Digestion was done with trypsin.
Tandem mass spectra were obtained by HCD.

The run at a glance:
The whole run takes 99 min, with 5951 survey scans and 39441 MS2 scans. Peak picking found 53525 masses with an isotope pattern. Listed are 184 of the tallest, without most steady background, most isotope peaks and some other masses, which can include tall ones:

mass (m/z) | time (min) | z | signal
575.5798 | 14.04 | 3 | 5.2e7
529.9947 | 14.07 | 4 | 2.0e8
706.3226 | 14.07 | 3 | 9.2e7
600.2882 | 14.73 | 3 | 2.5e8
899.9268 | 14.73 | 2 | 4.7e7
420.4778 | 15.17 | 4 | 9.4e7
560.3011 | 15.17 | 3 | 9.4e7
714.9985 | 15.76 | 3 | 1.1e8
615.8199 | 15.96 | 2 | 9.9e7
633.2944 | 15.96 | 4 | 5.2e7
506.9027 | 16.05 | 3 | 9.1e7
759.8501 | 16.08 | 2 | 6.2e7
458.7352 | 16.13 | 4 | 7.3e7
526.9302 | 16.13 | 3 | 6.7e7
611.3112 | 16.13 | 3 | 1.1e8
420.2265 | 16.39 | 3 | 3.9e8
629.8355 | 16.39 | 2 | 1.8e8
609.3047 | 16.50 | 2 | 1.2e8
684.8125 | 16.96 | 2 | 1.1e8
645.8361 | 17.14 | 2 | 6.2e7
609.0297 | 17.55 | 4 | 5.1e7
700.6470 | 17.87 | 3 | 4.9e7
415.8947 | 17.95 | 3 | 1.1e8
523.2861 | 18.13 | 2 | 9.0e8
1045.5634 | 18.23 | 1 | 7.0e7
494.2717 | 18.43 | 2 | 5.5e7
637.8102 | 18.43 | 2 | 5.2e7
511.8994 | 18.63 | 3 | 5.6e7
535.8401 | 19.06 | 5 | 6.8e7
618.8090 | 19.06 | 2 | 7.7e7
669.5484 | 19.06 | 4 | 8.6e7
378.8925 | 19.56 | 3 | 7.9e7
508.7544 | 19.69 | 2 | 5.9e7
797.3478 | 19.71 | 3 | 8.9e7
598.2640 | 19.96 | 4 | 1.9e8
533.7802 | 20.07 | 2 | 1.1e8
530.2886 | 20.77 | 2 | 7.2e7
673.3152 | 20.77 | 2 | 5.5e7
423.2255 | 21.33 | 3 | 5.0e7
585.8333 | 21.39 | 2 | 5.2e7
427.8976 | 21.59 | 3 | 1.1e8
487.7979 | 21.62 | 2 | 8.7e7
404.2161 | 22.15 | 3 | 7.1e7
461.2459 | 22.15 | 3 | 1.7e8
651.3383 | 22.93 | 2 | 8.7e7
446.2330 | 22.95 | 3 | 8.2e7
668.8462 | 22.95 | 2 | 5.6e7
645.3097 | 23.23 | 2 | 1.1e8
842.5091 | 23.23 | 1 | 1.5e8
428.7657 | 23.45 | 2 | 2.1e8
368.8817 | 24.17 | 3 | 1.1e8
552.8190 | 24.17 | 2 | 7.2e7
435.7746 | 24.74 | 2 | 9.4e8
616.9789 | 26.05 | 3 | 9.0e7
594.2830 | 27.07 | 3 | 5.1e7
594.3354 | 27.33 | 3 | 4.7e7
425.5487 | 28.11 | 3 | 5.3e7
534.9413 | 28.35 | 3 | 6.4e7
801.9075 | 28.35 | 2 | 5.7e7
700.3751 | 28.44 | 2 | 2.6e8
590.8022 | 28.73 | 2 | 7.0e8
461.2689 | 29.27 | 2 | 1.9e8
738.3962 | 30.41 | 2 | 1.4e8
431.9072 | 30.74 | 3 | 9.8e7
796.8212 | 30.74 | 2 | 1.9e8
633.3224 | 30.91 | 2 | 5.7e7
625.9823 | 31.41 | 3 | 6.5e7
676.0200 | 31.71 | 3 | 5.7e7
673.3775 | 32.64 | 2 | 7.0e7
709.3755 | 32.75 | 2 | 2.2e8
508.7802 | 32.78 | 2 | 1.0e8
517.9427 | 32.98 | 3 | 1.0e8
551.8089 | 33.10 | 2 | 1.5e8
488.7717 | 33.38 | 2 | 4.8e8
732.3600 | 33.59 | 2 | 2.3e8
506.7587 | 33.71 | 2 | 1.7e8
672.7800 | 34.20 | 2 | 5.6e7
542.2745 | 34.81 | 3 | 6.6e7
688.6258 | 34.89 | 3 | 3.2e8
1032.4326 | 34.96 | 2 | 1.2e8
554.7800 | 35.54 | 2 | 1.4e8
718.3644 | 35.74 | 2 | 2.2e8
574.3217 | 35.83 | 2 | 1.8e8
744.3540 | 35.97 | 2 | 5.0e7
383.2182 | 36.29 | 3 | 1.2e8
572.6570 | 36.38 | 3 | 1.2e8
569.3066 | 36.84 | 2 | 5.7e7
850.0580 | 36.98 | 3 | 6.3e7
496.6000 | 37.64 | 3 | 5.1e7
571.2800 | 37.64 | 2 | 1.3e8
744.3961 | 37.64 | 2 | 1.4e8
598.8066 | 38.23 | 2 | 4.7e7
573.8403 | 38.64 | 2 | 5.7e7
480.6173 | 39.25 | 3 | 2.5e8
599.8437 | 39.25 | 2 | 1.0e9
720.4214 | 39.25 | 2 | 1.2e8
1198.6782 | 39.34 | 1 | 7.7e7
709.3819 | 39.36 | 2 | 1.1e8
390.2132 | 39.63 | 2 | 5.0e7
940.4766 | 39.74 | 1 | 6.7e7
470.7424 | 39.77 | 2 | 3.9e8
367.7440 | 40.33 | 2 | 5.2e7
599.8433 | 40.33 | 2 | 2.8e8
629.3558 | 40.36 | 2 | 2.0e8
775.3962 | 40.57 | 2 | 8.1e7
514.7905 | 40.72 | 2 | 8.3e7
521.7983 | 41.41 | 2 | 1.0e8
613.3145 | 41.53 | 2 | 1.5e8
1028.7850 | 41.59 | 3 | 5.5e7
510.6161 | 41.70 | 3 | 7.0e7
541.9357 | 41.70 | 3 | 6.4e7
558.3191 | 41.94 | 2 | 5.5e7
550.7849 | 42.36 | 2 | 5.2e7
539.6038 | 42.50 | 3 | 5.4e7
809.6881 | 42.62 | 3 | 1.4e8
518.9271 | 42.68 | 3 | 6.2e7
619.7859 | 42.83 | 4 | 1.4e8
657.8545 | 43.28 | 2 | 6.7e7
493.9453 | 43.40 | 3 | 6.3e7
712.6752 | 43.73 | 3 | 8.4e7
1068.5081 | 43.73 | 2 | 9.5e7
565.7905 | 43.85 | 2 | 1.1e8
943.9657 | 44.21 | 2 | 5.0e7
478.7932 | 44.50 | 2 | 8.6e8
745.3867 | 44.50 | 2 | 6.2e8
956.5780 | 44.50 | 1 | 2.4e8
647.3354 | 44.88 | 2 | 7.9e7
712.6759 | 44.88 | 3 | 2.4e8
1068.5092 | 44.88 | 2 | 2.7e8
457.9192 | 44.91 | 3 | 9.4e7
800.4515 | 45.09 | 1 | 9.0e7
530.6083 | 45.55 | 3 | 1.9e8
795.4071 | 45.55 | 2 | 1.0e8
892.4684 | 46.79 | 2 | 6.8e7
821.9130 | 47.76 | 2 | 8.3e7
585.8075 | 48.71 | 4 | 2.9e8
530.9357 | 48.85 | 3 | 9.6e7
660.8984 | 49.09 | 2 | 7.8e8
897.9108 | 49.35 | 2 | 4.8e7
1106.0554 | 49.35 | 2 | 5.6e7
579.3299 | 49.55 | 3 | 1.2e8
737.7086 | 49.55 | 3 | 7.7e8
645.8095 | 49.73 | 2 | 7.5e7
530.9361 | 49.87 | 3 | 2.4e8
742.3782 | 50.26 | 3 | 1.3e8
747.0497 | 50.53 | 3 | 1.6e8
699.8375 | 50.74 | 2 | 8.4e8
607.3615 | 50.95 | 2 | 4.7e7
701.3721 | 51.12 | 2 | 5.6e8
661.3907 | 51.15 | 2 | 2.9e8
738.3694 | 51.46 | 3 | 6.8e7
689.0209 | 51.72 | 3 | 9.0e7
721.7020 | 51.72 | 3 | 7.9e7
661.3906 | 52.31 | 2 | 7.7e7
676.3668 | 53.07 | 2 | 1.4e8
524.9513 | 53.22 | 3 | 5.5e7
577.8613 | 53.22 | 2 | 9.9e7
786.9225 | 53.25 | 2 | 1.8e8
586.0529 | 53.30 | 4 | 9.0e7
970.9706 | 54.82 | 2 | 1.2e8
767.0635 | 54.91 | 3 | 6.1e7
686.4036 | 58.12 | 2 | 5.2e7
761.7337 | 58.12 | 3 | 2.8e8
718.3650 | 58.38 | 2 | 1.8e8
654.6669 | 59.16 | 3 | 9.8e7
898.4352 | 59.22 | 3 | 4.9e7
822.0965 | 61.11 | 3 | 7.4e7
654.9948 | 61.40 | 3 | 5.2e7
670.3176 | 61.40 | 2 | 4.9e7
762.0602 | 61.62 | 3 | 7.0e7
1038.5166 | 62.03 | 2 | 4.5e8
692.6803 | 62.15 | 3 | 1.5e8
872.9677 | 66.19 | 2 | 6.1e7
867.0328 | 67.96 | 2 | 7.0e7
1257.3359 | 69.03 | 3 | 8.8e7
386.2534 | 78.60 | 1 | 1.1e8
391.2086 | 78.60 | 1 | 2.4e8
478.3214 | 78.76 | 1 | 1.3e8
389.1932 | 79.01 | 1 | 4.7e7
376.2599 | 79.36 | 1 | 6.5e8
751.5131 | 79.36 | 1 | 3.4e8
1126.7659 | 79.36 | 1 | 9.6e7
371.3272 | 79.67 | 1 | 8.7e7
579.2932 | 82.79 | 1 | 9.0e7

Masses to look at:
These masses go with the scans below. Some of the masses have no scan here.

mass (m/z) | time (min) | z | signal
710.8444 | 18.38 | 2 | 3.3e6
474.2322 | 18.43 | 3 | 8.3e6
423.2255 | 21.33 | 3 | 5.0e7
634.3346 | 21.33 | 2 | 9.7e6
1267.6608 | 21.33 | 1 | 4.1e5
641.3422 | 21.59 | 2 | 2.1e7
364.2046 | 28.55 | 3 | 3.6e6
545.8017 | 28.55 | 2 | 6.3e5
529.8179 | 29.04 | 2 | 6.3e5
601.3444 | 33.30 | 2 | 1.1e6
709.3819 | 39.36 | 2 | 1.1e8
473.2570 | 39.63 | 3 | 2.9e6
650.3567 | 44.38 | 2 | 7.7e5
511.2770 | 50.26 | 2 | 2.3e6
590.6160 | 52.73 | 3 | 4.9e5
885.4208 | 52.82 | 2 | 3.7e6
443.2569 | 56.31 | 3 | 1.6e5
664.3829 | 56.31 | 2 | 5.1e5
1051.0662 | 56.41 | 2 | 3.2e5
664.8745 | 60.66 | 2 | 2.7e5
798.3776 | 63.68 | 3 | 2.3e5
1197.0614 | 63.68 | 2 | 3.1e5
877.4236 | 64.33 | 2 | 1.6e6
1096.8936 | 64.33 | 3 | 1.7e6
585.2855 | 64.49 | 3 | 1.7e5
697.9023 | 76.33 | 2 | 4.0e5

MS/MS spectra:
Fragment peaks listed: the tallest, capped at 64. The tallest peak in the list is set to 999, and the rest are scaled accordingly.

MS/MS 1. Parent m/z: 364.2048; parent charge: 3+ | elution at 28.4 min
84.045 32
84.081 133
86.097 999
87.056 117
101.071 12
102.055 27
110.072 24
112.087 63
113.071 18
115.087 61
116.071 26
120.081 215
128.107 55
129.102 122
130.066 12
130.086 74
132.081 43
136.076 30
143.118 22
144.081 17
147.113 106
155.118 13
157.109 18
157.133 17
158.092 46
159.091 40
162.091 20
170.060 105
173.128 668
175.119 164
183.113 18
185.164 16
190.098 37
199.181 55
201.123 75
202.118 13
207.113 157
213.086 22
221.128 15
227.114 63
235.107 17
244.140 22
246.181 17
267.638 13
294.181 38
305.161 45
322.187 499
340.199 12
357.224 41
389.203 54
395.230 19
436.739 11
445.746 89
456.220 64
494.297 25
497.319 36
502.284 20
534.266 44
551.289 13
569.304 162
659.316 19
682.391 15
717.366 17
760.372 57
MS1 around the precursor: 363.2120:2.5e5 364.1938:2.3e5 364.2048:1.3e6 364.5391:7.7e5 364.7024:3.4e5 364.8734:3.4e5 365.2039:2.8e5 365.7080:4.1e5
Assigned peaks:
| m/z | ion |
|---|---|
| 175.119 | y1 |
| 322.187 | y2 |
| 534.266 | y4 |
| 267.638 | y4^2 |
| 389.203 | y6^2 |
| 445.746 | y7^2 |
| 502.284 | y8^2 |
| 201.123 | b2 |
| 157.109 | y1-18 |
| 158.092 | y1-17 |
| 305.161 | y2-17 |
| 760.372 | y6-17 |
| 436.739 | y7-18^2 |
| 183.113 | b2-18 |
| 173.128 | a2 |
| 213.086 | int. PD |
| 244.140 | int. SR |
| 357.224 | int. ISR |
| 456.220 | int. SRPD |
| 86.097 | Imm-L/I |
| 112.087 | Imm-R-17 |
| 120.081 | Imm-F |
Peptide matches: {"SLISRPDFR": "99%"}

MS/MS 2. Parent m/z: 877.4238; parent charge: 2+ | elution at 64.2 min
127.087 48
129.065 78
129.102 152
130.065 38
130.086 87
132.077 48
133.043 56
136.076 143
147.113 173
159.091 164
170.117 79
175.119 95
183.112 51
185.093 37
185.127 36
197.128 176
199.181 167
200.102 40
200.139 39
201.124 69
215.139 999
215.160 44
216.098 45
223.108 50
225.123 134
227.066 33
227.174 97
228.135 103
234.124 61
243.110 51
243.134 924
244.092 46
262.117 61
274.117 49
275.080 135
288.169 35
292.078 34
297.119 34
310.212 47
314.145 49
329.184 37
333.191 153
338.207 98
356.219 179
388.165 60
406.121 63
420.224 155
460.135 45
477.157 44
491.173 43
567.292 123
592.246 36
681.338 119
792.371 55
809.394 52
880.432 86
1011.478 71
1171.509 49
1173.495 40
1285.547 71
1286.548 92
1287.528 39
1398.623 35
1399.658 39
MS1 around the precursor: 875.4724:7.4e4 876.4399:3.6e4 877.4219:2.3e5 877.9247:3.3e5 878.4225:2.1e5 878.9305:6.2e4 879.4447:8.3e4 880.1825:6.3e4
Assigned peaks:
| m/z | ion |
|---|---|
| 147.113 | y1 |
| 333.191 | y2 |
| 420.224 | y3 |
| 567.292 | y4 |
| 681.338 | y5 |
| 809.394 | y6 |
| 880.432 | y7 |
| 1011.478 | y8 |
| 1171.509 | y9 |
| 1285.547 | y10 |
| 1398.623 | y11 |
| 243.134 | b2 |
| 356.219 | b3 |
| 129.102 | y1-18 |
| 130.086 | y1-17 |
| 792.371 | y6-17 |
| 225.123 | b2-18 |
| 338.207 | b3-18 |
| 215.139 | a2 |
| 199.181 | int. II-28 |
| 200.102 | int. AQ |
| 200.139 | int. LN-28 |
| 227.174 | int. II |
| 228.135 | int. LN |
| 234.124 | int. NF-28 |
| 243.110 | int. QN |
| 262.117 | int. NF |
| 274.117 | int. SW |
| 275.080 | int. NC[Carbamidomethyl] |
| 292.078 | int. C[Carbamidomethyl]M |
| 314.145 | int. AQN |
| 388.165 | int. LNC[Carbamidomethyl] |
| 406.121 | int. NC[Carbamidomethyl]M |
| 477.157 | int. NC[Carbamidomethyl]MA |
| 491.173 | int. C[Carbamidomethyl]MAQ |
| 133.043 | Imm-C(cam) |
| 159.091 | Imm-W |
| 1286.548 | y10 13C |
Peptide matches: {"EIILNC[Carbamidomethyl]MAQNFSWK": "99%"}

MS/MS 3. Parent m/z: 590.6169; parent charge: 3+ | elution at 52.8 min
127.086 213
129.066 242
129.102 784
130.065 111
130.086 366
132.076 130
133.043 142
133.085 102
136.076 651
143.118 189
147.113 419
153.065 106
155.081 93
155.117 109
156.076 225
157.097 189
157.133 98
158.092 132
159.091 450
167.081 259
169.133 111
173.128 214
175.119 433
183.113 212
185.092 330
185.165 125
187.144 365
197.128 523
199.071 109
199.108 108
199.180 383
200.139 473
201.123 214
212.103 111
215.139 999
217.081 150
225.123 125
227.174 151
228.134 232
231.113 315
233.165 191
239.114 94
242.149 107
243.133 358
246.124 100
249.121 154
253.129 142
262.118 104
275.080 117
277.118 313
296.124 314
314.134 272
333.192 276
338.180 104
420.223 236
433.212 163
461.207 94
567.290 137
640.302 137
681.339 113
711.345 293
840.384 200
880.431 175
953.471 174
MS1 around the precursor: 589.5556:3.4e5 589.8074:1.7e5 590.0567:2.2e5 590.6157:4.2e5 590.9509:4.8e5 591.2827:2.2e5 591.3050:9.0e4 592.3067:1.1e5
Against scan 2, this peptide measures about 16.00 Da heavier. Shared peaks include scan 2's b2, y1, y2, y3, y4, y5 and y7.
Assigned peaks:
| m/z | ion |
|---|---|
| 147.113 | y1 |
| 333.192 | y2 |
| 420.223 | y3 |
| 567.290 | y4 |
| 681.339 | y5 |
| 880.431 | y7 |
| 243.133 | b2 |
| 129.102 | y1-18 |
| 130.086 | y1-17 |
| 225.123 | b2-18 |
| 215.139 | a2 |
| 133.043 | Imm-C(cam) |
| 159.091 | Imm-W |
Peptide matches: {"EIILNC[Carbamidomethyl]M[Oxidation]AQNFSWK": "99%"}

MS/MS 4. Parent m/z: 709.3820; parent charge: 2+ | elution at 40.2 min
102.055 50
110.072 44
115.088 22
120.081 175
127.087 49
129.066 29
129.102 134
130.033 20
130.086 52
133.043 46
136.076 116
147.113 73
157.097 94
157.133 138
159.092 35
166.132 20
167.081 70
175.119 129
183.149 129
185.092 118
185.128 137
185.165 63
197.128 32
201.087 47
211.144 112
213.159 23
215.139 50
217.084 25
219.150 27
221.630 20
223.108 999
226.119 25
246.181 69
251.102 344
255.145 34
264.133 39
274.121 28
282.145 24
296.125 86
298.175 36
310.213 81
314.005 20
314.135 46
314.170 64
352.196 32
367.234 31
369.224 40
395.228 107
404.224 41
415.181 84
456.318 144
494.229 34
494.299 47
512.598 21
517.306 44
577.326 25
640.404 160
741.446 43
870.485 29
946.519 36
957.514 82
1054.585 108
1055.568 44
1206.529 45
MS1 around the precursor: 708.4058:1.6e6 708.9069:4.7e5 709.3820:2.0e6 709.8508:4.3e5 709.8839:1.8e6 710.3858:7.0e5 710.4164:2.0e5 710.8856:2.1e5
Assigned peaks:
| m/z | ion |
|---|---|
| 147.113 | y1 |
| 246.181 | y2 |
| 456.318 | y4 |
| 640.404 | y6 |
| 741.446 | y7 |
| 870.485 | y8 |
| 957.514 | y9 |
| 1054.585 | y10 |
| 251.102 | b2 |
| 129.102 | y1-18 |
| 130.086 | y1-17 |
| 223.108 | a2 |
| 157.097 | int. PS-28 |
| 167.081 | int. PS-18 |
| 183.149 | int. LP-28 |
| 185.092 | int. PS |
| 185.165 | int. LV-28 |
| 211.144 | int. LP |
| 213.159 | int. LV |
| 264.133 | int. PSP-18 |
| 282.145 | int. PSP |
| 296.125 | int. PSE-18 |
| 298.175 | int. LPS |
| 310.213 | int. PLV |
| 314.135 | int. PSE |
| 395.228 | int. PSPL |
| 415.181 | int. PSET |
| 494.299 | int. PSPLV |
| 102.055 | Imm-E |
| 136.076 | Imm-Y |
Peptide matches: {"SYLPSETPSPLVK": "99%"}

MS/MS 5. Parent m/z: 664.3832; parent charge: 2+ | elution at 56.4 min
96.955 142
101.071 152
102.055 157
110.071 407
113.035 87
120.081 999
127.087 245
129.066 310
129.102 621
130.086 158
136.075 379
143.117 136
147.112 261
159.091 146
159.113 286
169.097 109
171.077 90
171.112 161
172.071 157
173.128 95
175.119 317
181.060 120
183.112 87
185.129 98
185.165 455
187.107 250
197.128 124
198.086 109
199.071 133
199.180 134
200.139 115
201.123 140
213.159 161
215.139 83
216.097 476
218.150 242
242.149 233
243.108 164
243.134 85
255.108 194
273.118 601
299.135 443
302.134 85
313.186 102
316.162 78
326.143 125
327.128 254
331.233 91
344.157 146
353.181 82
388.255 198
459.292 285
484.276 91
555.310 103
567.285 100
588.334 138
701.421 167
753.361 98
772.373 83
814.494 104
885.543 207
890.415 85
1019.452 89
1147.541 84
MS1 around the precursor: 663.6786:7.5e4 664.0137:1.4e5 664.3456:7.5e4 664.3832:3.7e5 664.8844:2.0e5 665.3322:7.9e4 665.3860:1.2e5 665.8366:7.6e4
Assigned peaks:
| m/z | ion |
|---|---|
| 147.112 | y1 |
| 218.150 | y2 |
| 331.233 | y3 |
| 388.255 | y4 |
| 459.292 | y5 |
| 588.334 | y6 |
| 701.421 | y7 |
| 814.494 | y8 |
| 885.543 | y9 |
| 216.097 | b2 |
| 273.118 | b3 |
| 344.157 | b4 |
| 129.102 | y1-18 |
| 130.086 | y1-17 |
| 200.139 | y2-18 |
| 201.123 | y2-17 |
| 198.086 | b2-18 |
| 199.071 | b2-17 |
| 255.108 | b3-18 |
| 326.143 | b4-18 |
| 327.128 | b4-17 |
| 316.162 | a4 |
| 242.149 | int. AVA |
| 243.108 | int. NGA |
| 313.186 | int. AGLA |
| 102.055 | Imm-E |
Peptide matches: {"TNGAVALLEAGLAK": "99%"}

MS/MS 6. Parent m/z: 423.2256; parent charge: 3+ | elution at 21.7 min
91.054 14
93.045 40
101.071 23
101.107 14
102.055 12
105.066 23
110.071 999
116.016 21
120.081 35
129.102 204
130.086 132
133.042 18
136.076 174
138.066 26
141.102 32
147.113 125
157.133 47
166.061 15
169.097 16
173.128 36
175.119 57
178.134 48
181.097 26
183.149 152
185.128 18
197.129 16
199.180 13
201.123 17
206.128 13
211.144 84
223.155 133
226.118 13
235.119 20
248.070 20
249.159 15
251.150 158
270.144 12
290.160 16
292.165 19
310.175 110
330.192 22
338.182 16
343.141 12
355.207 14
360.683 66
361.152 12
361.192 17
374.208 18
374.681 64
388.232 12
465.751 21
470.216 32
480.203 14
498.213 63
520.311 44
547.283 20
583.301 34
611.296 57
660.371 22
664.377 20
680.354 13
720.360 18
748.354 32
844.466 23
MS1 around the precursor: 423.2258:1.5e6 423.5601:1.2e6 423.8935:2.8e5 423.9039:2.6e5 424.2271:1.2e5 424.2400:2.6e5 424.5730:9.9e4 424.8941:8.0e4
Assigned peaks:
| m/z | ion |
|---|---|
| 147.113 | y1 |
| 310.175 | y2 |
| 520.311 | y4 |
| 251.150 | b2 |
| 338.182 | b3 |
| 498.213 | b4 |
| 611.296 | b5 |
| 748.354 | b6 |
| 374.681 | b6^2 |
| 129.102 | y1-18 |
| 130.086 | y1-17 |
| 292.165 | y2-18 |
| 480.203 | b4-18 |
| 223.155 | a2 |
| 470.216 | a4 |
| 583.301 | a5 |
| 720.360 | a6 |
| 173.128 | int. LS-28 |
| 183.149 | int. PI-28 |
| 201.123 | int. LS |
| 211.144 | int. PI |
| 235.119 | int. HP |
| 248.070 | int. SC[Carbamidomethyl] |
| 343.141 | int. LSC[Carbamidomethyl]-18 |
| 361.152 | int. LSC[Carbamidomethyl] |
| 374.208 | int. PIY |
| 101.107 | Imm-K |
| 110.071 | Imm-H |
| 133.042 | Imm-C(cam) |
| 136.076 | Imm-Y |
Peptide matches: {"HLSC[Carbamidomethyl]LHPIYK": "99%"}

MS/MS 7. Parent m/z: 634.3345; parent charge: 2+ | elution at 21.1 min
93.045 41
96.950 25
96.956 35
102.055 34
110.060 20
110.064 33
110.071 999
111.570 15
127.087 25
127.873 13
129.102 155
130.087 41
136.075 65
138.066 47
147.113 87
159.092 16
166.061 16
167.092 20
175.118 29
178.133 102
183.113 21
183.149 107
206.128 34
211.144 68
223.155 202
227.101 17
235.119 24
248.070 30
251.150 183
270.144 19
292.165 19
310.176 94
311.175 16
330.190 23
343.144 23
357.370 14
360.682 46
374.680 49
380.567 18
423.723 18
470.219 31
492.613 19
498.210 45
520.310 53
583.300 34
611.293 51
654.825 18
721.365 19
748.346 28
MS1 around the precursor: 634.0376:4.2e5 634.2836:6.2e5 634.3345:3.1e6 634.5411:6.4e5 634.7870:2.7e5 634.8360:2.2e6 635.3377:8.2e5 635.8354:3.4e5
Same neutral mass as scan 6, in a different charge state. Shared peaks include scan 6's b2, b4, b5, b6, b6^2, y1, y2 and y4.
Assigned peaks:
| m/z | ion |
|---|---|
| 147.113 | y1 |
| 310.176 | y2 |
| 520.310 | y4 |
| 251.150 | b2 |
| 498.210 | b4 |
| 611.293 | b5 |
| 748.346 | b6 |
| 374.680 | b6^2 |
| 129.102 | y1-18 |
| 130.087 | y1-17 |
| 292.165 | y2-18 |
| 223.155 | a2 |
| 470.219 | a4 |
| 583.300 | a5 |
| 183.149 | int. PI-28 |
| 211.144 | int. PI |
| 235.119 | int. HP |
| 248.070 | int. SC[Carbamidomethyl] |
| 110.071 | Imm-H |
| 136.075 | Imm-Y |
Peptide matches: {"HLSC[Carbamidomethyl]LHPIYK": "99%"}

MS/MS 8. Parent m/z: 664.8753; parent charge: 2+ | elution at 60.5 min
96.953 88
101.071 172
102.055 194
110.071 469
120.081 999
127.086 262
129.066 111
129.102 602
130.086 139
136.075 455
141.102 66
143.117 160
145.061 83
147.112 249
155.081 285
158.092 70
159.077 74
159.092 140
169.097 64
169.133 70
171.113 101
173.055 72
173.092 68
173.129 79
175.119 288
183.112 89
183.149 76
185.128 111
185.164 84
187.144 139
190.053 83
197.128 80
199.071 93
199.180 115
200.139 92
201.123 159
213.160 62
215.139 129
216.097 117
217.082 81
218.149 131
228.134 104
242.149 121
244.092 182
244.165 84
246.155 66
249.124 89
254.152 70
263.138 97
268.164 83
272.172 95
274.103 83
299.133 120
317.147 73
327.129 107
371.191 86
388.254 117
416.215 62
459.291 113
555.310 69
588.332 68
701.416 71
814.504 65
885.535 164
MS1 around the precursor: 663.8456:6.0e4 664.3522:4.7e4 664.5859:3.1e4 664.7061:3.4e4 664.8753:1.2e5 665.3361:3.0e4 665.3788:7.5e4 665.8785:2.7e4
Compared with scan 5, this peptide measures about 0.98 Da heavier. Recurring here: scan 5's y1, y2, y4, y5, y6, y7, y8 and y9. Moved by the same mass: scan 5's b2 to 217.082, b3 to 274.103.
Assigned peaks:
| m/z | ion |
|---|---|
| 147.112 | y1 |
| 218.149 | y2 |
| 388.254 | y4 |
| 459.291 | y5 |
| 588.332 | y6 |
| 701.416 | y7 |
| 814.504 | y8 |
| 885.535 | y9 |
| 217.082 | b2 |
| 274.103 | b3 |
| 129.102 | y1-18 |
| 130.086 | y1-17 |
| 200.139 | y2-18 |
| 201.123 | y2-17 |
| 199.071 | b2-18 |
| 327.129 | b4-18 |
| 102.055 | Imm-E |
Peptide matches: {"TN[Deamidated]GAVALLEAGLAK": "98%"}

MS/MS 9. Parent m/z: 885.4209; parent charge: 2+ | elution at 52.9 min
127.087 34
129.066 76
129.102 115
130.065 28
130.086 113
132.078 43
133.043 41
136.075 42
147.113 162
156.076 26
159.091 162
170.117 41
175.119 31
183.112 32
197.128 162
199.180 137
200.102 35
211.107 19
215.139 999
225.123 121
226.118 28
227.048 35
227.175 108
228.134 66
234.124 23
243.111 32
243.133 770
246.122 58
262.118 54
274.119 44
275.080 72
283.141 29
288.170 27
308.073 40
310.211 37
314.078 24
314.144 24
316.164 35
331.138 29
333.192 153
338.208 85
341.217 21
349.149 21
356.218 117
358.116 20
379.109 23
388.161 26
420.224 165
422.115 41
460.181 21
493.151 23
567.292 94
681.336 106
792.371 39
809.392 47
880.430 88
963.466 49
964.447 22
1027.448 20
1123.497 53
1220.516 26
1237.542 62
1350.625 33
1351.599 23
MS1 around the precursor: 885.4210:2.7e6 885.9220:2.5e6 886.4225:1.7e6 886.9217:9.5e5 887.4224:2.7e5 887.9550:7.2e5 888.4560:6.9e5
The same neutral mass as scan 3, in a different charge state and at about the same time. Shared peaks include scan 3's b2, y1, y2, y3, y4, y5 and y7.
Assigned peaks:
| m/z | ion |
|---|---|
| 147.113 | y1 |
| 333.192 | y2 |
| 420.224 | y3 |
| 567.292 | y4 |
| 681.336 | y5 |
| 809.392 | y6 |
| 880.430 | y7 |
| 243.133 | b2 |
| 356.218 | b3 |
| 1350.625 | b11 |
| 129.102 | y1-18 |
| 130.086 | y1-17 |
| 316.164 | y2-17 |
| 792.371 | y6-17 |
| 963.466 | y8-64 |
| 1123.497 | y9-64 |
| 1237.542 | y10-64 |
| 225.123 | b2-18 |
| 338.208 | b3-18 |
| 215.139 | a2 |
| 199.180 | int. II-28 |
| 200.102 | int. AQ |
| 227.175 | int. II |
| 228.134 | int. LN |
| 234.124 | int. NF-28 |
| 246.122 | int. SW-28 |
| 262.118 | int. NF |
| 274.119 | int. SW |
| 275.080 | int. NC[Carbamidomethyl] |
| 308.073 | int. C[Carbamidomethyl]M[Oxidation] |
| 314.144 | int. AQN |
| 331.138 | int. NFS-18 |
| 341.217 | int. ILN |
| 349.149 | int. NFS |
| 379.109 | int. C[Carbamidomethyl]M[Oxidation]A |
| 422.115 | int. NC[Carbamidomethyl]M[Oxidation] |
| 493.151 | int. NC[Carbamidomethyl]M[Oxidation]A |
| 133.043 | Imm-C(cam) |
| 159.091 | Imm-W |
Peptide matches: {"EIILNC[Carbamidomethyl]M[Oxidation]AQNFSWK": "99%"}

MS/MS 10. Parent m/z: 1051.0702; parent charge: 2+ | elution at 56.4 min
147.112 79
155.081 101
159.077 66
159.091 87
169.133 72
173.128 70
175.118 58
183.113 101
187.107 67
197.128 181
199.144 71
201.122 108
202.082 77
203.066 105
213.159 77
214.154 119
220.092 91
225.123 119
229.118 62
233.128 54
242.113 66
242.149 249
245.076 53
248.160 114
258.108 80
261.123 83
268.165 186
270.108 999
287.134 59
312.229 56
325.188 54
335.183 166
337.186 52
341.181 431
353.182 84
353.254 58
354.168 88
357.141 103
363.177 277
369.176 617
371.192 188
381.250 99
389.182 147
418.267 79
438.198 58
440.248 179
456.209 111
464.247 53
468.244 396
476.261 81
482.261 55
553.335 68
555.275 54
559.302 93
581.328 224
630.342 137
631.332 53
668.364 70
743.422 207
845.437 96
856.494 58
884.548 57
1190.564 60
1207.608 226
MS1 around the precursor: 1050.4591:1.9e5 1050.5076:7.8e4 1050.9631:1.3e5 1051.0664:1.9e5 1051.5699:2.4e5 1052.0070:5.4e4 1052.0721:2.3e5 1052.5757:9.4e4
Assigned peaks:
| m/z | ion |
|---|---|
| 220.092 | y2 |
| 845.437 | y9 |
| 1207.608 | y13 |
| 201.122 | b2 |
| 668.364 | b7 |
| 202.082 | y2-18 |
| 203.066 | y2-17 |
| 1190.564 | y13-17 |
| 183.113 | b2-18 |
| 337.186 | b4-18 |
| 173.128 | a2 |
Peptide matches: {"LSPGDVVIIPAGHPVAISASSN": "60%", "none of these": "40%"}

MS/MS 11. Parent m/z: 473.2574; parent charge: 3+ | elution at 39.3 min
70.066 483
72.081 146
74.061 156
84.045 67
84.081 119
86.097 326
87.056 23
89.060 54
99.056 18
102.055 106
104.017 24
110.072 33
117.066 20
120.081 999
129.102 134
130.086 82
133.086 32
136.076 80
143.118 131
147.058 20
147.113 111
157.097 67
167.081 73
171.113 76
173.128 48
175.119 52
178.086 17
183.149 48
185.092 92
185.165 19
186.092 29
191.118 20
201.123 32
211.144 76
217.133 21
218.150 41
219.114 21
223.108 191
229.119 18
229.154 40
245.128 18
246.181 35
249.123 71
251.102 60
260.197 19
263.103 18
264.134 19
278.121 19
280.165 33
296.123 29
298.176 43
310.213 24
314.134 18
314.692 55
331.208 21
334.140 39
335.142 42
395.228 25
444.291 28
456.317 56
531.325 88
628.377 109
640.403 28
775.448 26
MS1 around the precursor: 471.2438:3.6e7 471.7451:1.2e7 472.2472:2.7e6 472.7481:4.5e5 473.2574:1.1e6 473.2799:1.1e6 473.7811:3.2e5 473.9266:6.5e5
The same neutral mass as scan 4, in a different charge state. The peaks in common include scan 4's b2, y1, y2, y4 and y6.
Assigned peaks:
| m/z | ion |
|---|---|
| 147.113 | y1 |
| 74.061 | y1^2 |
| 246.181 | y2 |
| 456.317 | y4 |
| 640.403 | y6 |
| 251.102 | b2 |
| 129.102 | y1-18 |
| 130.086 | y1-17 |
| 229.154 | y2-17 |
| 223.108 | a2 |
| 280.165 | int. LPS-18 |
| 296.123 | int. PSE-18 |
| 298.176 | int. LPS |
| 310.213 | int. PLV |
| 314.134 | int. PSE |
| 395.228 | int. PSPL |
| 70.066 | Imm-P |
| 72.081 | Imm-V |
| 84.045 | Imm-E-18 |
| 84.081 | Imm-K-17 |
| 86.097 | Imm-L/I |
| 102.055 | Imm-E |
| 136.076 | Imm-Y |
Peptide matches: {"SYLPSETPSPLVK": "90%"}

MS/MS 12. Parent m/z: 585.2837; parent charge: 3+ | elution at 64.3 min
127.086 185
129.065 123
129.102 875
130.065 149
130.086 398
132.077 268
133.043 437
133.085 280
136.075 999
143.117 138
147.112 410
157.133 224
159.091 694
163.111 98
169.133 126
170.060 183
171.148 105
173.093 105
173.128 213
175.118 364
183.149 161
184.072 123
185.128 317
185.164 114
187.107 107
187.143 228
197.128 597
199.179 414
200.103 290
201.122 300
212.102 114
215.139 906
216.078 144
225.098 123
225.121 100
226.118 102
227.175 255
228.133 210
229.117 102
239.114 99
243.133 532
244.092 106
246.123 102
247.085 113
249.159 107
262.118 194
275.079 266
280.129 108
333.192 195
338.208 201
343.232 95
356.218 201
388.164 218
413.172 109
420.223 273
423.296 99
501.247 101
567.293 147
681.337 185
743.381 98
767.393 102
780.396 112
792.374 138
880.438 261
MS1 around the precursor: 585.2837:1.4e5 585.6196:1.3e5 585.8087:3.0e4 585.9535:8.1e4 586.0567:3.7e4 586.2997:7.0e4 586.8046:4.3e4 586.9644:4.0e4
The same neutral mass as scan 2, in a different charge state and at about the same time. Recurring here: that scan's b2, b3, y1, y2, y3, y4, y5 and y7.
Assigned peaks:
| m/z | ion |
|---|---|
| 147.112 | y1 |
| 333.192 | y2 |
| 420.223 | y3 |
| 567.293 | y4 |
| 681.337 | y5 |
| 880.438 | y7 |
| 243.133 | b2 |
| 356.218 | b3 |
| 743.381 | b6 |
| 129.102 | y1-18 |
| 130.086 | y1-17 |
| 792.374 | y6-17 |
| 225.121 | b2-18 |
| 338.208 | b3-18 |
| 215.139 | a2 |
| 388.164 | int. LNC[Carbamidomethyl] |
| 501.247 | int. ILNC[Carbamidomethyl] |
| 133.043 | Imm-C(cam) |
| 159.091 | Imm-W |
Peptide matches: {"EIILNC[Carbamidomethyl]MAQNFSWK": "99%"}

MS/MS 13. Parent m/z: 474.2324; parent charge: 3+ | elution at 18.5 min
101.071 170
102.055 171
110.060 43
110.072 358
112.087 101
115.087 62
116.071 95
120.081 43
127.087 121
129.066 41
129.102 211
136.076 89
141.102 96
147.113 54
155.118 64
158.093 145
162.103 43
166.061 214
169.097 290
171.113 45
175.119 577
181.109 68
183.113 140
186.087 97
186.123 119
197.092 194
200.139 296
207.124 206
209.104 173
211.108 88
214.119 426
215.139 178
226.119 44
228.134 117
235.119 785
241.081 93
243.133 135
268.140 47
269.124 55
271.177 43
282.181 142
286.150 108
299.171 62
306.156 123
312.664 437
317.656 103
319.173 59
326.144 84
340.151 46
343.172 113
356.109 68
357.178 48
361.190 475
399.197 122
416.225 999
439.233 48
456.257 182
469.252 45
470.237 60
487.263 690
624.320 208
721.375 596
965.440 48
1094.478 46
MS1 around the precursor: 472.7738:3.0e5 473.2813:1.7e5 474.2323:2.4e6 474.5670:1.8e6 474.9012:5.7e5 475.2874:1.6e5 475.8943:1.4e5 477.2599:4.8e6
Assigned peaks:
| m/z | ion |
|---|---|
| 175.119 | y1 |
| 319.173 | y3 |
| 416.225 | y4 |
| 487.263 | y5 |
| 624.320 | y6 |
| 312.664 | y6^2 |
| 721.375 | y7 |
| 361.190 | y7^2 |
| 965.440 | y9 |
| 1094.478 | y10 |
| 214.119 | b2 |
| 158.093 | y1-17 |
| 399.197 | y4-17 |
| 469.252 | y5-18 |
| 470.237 | y5-17 |
| 197.092 | b2-17 |
| 186.123 | a2 |
| 141.102 | int. AP-28 |
| 169.097 | int. AP |
| 181.109 | int. HA-28 |
| 200.139 | int. NL-28 |
| 207.124 | int. PH-28 |
| 209.104 | int. HA |
| 215.139 | int. LE-28 |
| 226.119 | int. APG |
| 228.134 | int. NL |
| 235.119 | int. PH |
| 243.133 | int. LE |
| 306.156 | int. PHA |
| 357.178 | int. NLE |
| 102.055 | Imm-E |
| 110.072 | Imm-H |
| 112.087 | Imm-R-17 |
Peptide matches: {"VNLEEDPHAPGSR": "99%"}

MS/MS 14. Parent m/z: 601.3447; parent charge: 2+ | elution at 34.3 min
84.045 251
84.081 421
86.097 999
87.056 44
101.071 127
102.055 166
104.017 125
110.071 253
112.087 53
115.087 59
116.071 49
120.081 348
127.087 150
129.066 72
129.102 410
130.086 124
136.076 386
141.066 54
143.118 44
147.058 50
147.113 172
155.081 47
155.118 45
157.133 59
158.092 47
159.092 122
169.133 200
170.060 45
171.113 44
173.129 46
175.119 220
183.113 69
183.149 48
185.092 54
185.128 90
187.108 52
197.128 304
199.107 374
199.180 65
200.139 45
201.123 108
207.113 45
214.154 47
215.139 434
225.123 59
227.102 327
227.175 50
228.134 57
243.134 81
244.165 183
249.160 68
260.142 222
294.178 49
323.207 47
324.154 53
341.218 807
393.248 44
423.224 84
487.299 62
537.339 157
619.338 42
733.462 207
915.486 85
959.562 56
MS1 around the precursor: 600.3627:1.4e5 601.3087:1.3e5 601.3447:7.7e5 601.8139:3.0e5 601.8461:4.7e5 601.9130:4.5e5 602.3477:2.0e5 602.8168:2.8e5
Assigned peaks:
| m/z | ion |
|---|---|
| 147.113 | y1 |
| 244.165 | y2 |
| 341.218 | y3 |
| 537.339 | y5 |
| 733.462 | y7 |
| 959.562 | y9 |
| 243.134 | b2 |
| 129.102 | y1-18 |
| 130.086 | y1-17 |
| 323.207 | y3-18 |
| 225.123 | b2-18 |
| 102.055 | a1 |
| 215.139 | a2 |
| 294.178 | int. PVP |
| 324.154 | int. PEP |
| 393.248 | int. PVPV |
| 423.224 | int. PEPV |
| 84.045 | Imm-E-18 |
| 84.081 | Imm-K-17 |
| 86.097 | Imm-L/I |
Peptide matches: {"ELPEPVPVPPK": "99%"}

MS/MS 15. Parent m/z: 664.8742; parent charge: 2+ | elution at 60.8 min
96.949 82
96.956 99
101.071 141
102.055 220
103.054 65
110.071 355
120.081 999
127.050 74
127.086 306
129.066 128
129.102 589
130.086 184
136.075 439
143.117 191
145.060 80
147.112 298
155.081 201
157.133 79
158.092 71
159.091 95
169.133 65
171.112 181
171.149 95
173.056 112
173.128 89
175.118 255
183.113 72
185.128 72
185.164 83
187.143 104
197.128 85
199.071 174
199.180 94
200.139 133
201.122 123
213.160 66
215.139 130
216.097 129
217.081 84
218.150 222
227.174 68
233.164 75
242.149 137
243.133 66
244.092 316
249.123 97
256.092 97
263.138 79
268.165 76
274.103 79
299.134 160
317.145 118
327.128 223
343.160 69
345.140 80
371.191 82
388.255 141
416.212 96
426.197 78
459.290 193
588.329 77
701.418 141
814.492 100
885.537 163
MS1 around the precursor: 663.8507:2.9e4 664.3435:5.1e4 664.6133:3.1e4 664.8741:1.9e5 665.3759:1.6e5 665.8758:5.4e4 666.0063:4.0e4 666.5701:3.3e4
Same precursor as scan 8 and at about the same time. The peaks in common include that scan's b3, y1, y2, y4, y5, y6, y7 and y9.
Assigned peaks:
| m/z | ion |
|---|---|
| 147.112 | y1 |
| 218.150 | y2 |
| 388.255 | y4 |
| 459.290 | y5 |
| 588.329 | y6 |
| 701.418 | y7 |
| 885.537 | y9 |
| 217.081 | b2 |
| 274.103 | b3 |
| 345.140 | b4 |
| 129.102 | y1-18 |
| 130.086 | y1-17 |
| 200.139 | y2-18 |
| 201.122 | y2-17 |
| 199.071 | b2-18 |
| 256.092 | b3-18 |
| 327.128 | b4-18 |
| 426.197 | b5-18 |
| 317.145 | a4 |
| 242.149 | int. AVA |
| 244.092 | int. N[Deamidated]GA |
| 343.160 | int. N[Deamidated]GAV |
| 371.191 | int. LEAG |
| 102.055 | Imm-E |
Peptide matches: {"TN[Deamidated]GAVALLEAGLAK": "95%"}

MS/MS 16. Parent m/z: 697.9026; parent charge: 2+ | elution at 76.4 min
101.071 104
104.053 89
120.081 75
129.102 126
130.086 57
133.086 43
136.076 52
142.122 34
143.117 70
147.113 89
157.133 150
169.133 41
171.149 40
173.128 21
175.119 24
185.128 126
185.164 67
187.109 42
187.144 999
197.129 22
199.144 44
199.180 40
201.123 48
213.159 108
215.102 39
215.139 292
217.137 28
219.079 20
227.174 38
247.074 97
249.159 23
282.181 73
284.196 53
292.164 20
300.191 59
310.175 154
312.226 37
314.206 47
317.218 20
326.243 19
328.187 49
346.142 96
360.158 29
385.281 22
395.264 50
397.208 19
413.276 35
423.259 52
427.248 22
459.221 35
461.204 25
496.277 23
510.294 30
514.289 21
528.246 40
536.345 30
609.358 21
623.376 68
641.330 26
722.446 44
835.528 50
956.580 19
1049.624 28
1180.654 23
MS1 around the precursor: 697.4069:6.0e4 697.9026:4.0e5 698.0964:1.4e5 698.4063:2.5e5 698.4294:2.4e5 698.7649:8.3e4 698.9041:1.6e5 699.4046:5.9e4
Assigned peaks:
| m/z | ion |
|---|---|
| 147.113 | y1 |
| 310.175 | y2 |
| 423.259 | y3 |
| 536.345 | y4 |
| 623.376 | y5 |
| 722.446 | y6 |
| 835.528 | y7 |
| 1049.624 | y9 |
| 1180.654 | y10 |
| 215.139 | b2 |
| 461.204 | b4 |
| 129.102 | y1-18 |
| 130.086 | y1-17 |
| 292.164 | y2-18 |
| 197.129 | b2-18 |
| 187.144 | a2 |
| 173.128 | int. SL-28 |
| 185.164 | int. VL-28 |
| 187.109 | int. VS |
| 199.180 | int. LI-28 |
| 201.123 | int. SL |
| 213.159 | int. VL |
| 215.102 | int. DV |
| 219.079 | int. MD-28 |
| 227.174 | int. LI |
| 247.074 | int. MD |
| 282.181 | int. LVS-18 |
| 300.191 | int. LVS |
| 312.226 | int. VLV |
| 314.206 | int. SLI |
| 328.187 | int. DVL |
| 346.142 | int. MDV |
| 360.158 | int. LMD |
| 413.276 | int. LVSL |
| 104.053 | Imm-M |
| 136.076 | Imm-Y |
Peptide matches: {"TLMDVLVSLIYK": "50%", "TIMDVLVSLIYK": "50%"}

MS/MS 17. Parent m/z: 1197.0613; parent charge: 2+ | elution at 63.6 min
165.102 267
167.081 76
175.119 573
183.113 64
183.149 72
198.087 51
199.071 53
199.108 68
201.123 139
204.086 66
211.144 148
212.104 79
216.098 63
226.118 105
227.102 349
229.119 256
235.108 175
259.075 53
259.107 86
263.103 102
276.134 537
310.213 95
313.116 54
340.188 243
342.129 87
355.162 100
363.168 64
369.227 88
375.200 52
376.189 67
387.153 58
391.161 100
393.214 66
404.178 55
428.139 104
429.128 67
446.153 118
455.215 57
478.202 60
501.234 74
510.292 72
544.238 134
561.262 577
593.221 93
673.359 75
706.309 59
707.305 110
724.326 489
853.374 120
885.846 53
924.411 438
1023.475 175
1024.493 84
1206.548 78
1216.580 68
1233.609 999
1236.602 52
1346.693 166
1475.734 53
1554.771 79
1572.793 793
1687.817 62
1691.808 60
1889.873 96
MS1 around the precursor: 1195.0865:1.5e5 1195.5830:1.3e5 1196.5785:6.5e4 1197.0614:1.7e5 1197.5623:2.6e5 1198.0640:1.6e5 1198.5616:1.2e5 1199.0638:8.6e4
Assigned peaks:
| m/z | ion |
|---|---|
| 175.119 | y1 |
| 561.262 | y5 |
| 724.326 | y6 |
| 853.374 | y7 |
| 924.411 | y8 |
| 1023.475 | y9 |
| 1233.609 | y11 |
| 1346.693 | y12 |
| 1475.734 | y13 |
| 1572.793 | y14 |
| 1687.817 | y15 |
| 1889.873 | y17 |
| 229.119 | b2 |
| 376.189 | b3 |
| 706.309 | b6 |
| 544.238 | y5-17 |
| 707.305 | y6-17 |
| 1216.580 | y11-17 |
| 1554.771 | y14-18 |
| 201.123 | a2 |
| 183.149 | int. LP-28 |
| 198.087 | int. QS-18 |
| 199.108 | int. PE-28 |
| 211.144 | int. LP |
| 216.098 | int. QS |
| 227.102 | int. PE |
| 235.108 | int. DF-28 |
| 263.103 | int. DF |
| 276.134 | int. FQ |
| 310.213 | int. PLV |
| 340.188 | int. PEL |
| 342.129 | int. DPE |
| 363.168 | int. FQS |
| 387.153 | int. PSSD |
| 391.161 | int. DFQ |
| 446.153 | int. QSDD |
| 455.215 | int. DPEL |
| 510.292 | int. PLVAE |
| 673.359 | int. PLVAEY |
Peptide matches: {"LDFQSDDPELPLVAEYPSSDR": "99%"}

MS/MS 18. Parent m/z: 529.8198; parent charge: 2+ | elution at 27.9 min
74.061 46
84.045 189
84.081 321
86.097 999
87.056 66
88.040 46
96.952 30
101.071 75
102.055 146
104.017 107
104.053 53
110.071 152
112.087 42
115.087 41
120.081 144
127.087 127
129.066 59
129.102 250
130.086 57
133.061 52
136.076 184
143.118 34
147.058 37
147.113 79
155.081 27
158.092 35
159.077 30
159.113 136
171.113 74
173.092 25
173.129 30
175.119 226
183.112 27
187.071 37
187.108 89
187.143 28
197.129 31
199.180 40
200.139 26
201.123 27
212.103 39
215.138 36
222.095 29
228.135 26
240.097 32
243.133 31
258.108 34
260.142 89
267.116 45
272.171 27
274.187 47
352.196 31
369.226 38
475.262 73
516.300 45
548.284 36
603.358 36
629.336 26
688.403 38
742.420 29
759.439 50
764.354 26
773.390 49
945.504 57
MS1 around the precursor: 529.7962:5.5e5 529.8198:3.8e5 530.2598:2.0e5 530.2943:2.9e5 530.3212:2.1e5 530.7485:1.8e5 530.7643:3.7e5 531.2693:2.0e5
Assigned peaks:
| m/z | ion |
|---|---|
| 175.119 | y1 |
| 475.262 | y5 |
| 759.439 | y7 |
| 187.108 | b2 |
| 158.092 | y1-17 |
| 629.336 | y6-17 |
| 742.420 | y7-17 |
| 159.113 | a2 |
| 86.097 | Imm-L/I |
| 112.087 | Imm-R-17 |
Peptide matches: {"SVILK[Carbamyl]GVGSR": "35%", "none of these": "65%"}

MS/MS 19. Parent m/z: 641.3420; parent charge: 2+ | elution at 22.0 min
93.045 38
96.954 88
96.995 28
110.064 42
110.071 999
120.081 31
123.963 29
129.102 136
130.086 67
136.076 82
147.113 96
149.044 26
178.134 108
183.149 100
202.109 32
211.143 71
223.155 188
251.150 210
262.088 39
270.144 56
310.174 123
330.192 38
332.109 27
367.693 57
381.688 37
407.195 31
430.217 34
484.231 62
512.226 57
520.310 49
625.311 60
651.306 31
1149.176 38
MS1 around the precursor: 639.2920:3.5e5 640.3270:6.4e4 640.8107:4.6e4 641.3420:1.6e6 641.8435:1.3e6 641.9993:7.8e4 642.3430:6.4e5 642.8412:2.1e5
Compared with scan 6, this peptide measures about 14.01 Da heavier. Recurring here: that scan's b2, y1, y2 and y4. Shifted by that mass, divided by the ion's charge: that scan's b4 to 512.226, b5 to 625.311, b6^2 to 381.688.
Assigned peaks:
| m/z | ion |
|---|---|
| 147.113 | y1 |
| 310.174 | y2 |
| 520.310 | y4 |
| 251.150 | b2 |
| 512.226 | b4 |
| 625.311 | b5 |
| 381.688 | b6^2 |
| 430.217 | b7^2 |
| 129.102 | y1-18 |
| 130.086 | y1-17 |
| 223.155 | a2 |
| 484.231 | a4 |
| 183.149 | int. PI-28 |
| 211.143 | int. PI |
| 110.071 | Imm-H |
| 136.076 | Imm-Y |
Peptide matches: {"HLSC[Propionamide]LHPIYK": "75%", "none of these": "25%"}

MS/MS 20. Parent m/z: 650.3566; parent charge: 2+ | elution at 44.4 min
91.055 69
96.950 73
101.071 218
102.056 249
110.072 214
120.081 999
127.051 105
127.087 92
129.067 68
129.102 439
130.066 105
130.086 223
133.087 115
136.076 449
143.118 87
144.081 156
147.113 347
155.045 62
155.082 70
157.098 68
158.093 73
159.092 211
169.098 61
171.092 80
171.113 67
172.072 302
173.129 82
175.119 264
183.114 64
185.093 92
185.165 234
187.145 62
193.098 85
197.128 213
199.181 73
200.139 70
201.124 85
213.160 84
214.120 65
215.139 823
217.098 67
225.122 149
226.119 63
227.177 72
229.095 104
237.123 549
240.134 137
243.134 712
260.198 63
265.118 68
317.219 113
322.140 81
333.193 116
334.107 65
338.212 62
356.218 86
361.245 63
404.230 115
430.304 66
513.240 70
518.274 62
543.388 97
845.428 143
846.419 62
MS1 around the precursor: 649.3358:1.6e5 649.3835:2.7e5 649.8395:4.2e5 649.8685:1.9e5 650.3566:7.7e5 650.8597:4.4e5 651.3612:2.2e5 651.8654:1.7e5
Assigned peaks:
| m/z | ion |
|---|---|
| 147.113 | y1 |
| 333.193 | y2 |
| 404.230 | y3 |
| 518.274 | y4 |
| 845.428 | y8 |
| 243.134 | b2 |
| 356.218 | b3 |
| 129.102 | y1-18 |
| 130.086 | y1-17 |
| 225.122 | b2-18 |
| 338.212 | b3-18 |
| 102.056 | a1 |
| 215.139 | a2 |
| 214.120 | int. VGG |
| 229.095 | int. GGN |
| 159.092 | Imm-W |
Peptide matches: {"ELLVGGNVNAWK": "99%"}

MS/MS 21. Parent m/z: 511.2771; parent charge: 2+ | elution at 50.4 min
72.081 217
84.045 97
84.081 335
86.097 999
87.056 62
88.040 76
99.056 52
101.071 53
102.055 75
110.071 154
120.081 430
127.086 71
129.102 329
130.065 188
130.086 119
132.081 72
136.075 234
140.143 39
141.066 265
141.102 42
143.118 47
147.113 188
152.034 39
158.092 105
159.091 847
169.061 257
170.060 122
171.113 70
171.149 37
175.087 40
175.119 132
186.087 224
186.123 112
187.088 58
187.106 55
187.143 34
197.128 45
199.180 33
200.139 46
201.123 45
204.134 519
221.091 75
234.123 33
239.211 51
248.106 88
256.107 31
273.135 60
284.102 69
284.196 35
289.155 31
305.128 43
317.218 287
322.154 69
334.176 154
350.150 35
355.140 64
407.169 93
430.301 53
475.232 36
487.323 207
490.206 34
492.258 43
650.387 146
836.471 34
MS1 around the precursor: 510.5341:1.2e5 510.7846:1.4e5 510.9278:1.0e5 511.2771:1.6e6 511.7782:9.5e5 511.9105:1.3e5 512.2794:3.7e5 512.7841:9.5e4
Assigned peaks:
| m/z | ion |
|---|---|
| 147.113 | y1 |
| 204.134 | y2 |
| 317.218 | y3 |
| 430.301 | y4 |
| 487.323 | y5 |
| 650.387 | y6 |
| 836.471 | y7 |
| 186.087 | b2 |
| 129.102 | y1-18 |
| 130.086 | y1-17 |
| 186.123 | y2-18 |
| 187.106 | y2-17 |
| 169.061 | b2-17 |
| 355.140 | b3-17 |
| 158.092 | a2 |
| 143.118 | int. GL-28 |
| 171.113 | int. GL |
| 221.091 | int. YG |
| 284.196 | int. GLL |
| 322.154 | int. WY-28 |
| 334.176 | int. YGL |
| 350.150 | int. WY |
| 407.169 | int. WYG |
| 84.081 | Imm-K-17 |
| 86.097 | Imm-L/I |
| 87.056 | Imm-N |
| 136.075 | Imm-Y |
| 159.091 | Imm-W |
Peptide matches: {"ANWYGLLGK": "99%"}

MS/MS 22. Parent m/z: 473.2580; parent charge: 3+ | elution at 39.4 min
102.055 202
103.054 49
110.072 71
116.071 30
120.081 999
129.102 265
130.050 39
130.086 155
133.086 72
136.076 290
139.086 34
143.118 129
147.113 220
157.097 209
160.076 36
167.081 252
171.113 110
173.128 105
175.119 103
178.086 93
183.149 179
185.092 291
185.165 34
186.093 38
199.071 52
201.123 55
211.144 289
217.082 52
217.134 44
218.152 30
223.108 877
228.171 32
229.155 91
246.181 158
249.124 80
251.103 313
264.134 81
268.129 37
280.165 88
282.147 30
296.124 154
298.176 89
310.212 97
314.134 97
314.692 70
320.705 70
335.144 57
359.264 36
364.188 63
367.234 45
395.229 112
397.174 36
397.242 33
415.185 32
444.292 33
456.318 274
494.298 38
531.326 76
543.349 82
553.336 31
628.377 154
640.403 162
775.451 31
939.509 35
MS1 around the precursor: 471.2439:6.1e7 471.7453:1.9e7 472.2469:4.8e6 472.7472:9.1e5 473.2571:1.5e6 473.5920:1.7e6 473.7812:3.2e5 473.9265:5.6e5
Same precursor as scan 11 and at about the same time. The peaks in common include scan 11's b2, y1, y2, y4 and y6.
Assigned peaks:
| m/z | ion |
|---|---|
| 147.113 | y1 |
| 246.181 | y2 |
| 359.264 | y3 |
| 456.318 | y4 |
| 543.349 | y5 |
| 640.403 | y6 |
| 320.705 | y6^2 |
| 251.103 | b2 |
| 364.188 | b3 |
| 129.102 | y1-18 |
| 130.086 | y1-17 |
| 228.171 | y2-18 |
| 229.155 | y2-17 |
| 939.509 | y9-18 |
| 223.108 | a2 |
| 264.134 | int. PSP-18 |
| 280.165 | int. LPS-18 |
| 282.147 | int. PSP |
| 296.124 | int. PSE-18 |
| 298.176 | int. LPS |
| 310.212 | int. PLV |
| 314.134 | int. PSE |
| 395.229 | int. PSPL |
| 397.242 | int. SPLV |
| 415.185 | int. PSET |
| 494.298 | int. PSPLV |
| 102.055 | Imm-E |
| 136.076 | Imm-Y |
Peptide matches: {"SYLPSETPSPLVK": "99%"}

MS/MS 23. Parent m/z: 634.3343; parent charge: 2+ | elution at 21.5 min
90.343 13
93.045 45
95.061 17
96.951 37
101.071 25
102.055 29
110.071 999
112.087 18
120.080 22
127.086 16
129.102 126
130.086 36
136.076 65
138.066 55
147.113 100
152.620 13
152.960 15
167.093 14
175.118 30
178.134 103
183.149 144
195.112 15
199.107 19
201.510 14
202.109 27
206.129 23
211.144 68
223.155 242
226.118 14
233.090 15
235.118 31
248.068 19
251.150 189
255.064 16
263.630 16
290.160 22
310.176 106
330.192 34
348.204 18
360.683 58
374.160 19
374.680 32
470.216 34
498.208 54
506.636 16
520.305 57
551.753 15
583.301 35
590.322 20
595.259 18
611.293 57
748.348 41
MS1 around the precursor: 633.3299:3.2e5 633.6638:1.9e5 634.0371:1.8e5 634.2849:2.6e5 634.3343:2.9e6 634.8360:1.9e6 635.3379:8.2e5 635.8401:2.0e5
Same precursor as scan 7 and at about the same time. The peaks in common include scan 7's b2, b4, b5, b6, b6^2, y1, y2 and y4.
Assigned peaks:
| m/z | ion |
|---|---|
| 147.113 | y1 |
| 310.176 | y2 |
| 520.305 | y4 |
| 251.150 | b2 |
| 498.208 | b4 |
| 611.293 | b5 |
| 748.348 | b6 |
| 374.680 | b6^2 |
| 129.102 | y1-18 |
| 130.086 | y1-17 |
| 223.155 | a2 |
| 470.216 | a4 |
| 583.301 | a5 |
| 183.149 | int. PI-28 |
| 211.144 | int. PI |
| 235.118 | int. HP |
| 248.068 | int. SC[Carbamidomethyl] |
| 348.204 | int. LHP |
| 110.071 | Imm-H |
| 136.076 | Imm-Y |
Peptide matches: {"HLSC[Carbamidomethyl]LHPIYK": "98%"}

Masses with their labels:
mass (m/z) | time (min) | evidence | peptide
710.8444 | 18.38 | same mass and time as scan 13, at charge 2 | VNLEEDPHAPGSR
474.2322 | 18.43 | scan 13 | VNLEEDPHAPGSR
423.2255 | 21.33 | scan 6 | HLSC[Carbamidomethyl]LHPIYK
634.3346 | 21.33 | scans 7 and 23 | HLSC[Carbamidomethyl]LHPIYK
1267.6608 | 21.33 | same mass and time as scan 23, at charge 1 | HLSC[Carbamidomethyl]LHPIYK
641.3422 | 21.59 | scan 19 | HLSC[Propionamide]LHPIYK (uncertain)
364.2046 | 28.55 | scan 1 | SLISRPDFR
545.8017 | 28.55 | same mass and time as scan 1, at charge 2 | SLISRPDFR
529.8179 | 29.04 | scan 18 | SVILK[Carbamyl]GVGSR (only a guess)
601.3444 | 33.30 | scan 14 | ELPEPVPVPPK
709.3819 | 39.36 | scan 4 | SYLPSETPSPLVK
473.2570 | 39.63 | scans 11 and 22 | SYLPSETPSPLVK
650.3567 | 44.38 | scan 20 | ELLVGGNVNAWK
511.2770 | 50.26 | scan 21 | ANWYGLLGK
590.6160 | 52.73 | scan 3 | EIILNC[Carbamidomethyl]M[Oxidation]AQNFSWK
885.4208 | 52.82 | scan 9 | EIILNC[Carbamidomethyl]M[Oxidation]AQNFSWK
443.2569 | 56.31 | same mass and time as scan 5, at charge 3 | TNGAVALLEAGLAK
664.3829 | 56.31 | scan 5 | TNGAVALLEAGLAK
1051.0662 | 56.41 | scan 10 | LSPGDVVIIPAGHPVAISASSN (uncertain)
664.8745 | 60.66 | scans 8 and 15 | TN[Deamidated]GAVALLEAGLAK
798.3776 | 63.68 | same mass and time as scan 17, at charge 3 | LDFQSDDPELPLVAEYPSSDR
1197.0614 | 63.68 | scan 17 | LDFQSDDPELPLVAEYPSSDR
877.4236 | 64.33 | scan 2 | EIILNC[Carbamidomethyl]MAQNFSWK
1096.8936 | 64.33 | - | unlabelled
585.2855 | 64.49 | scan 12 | EIILNC[Carbamidomethyl]MAQNFSWK
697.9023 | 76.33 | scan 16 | TLMDVLVSLIYK (I or L uncertain)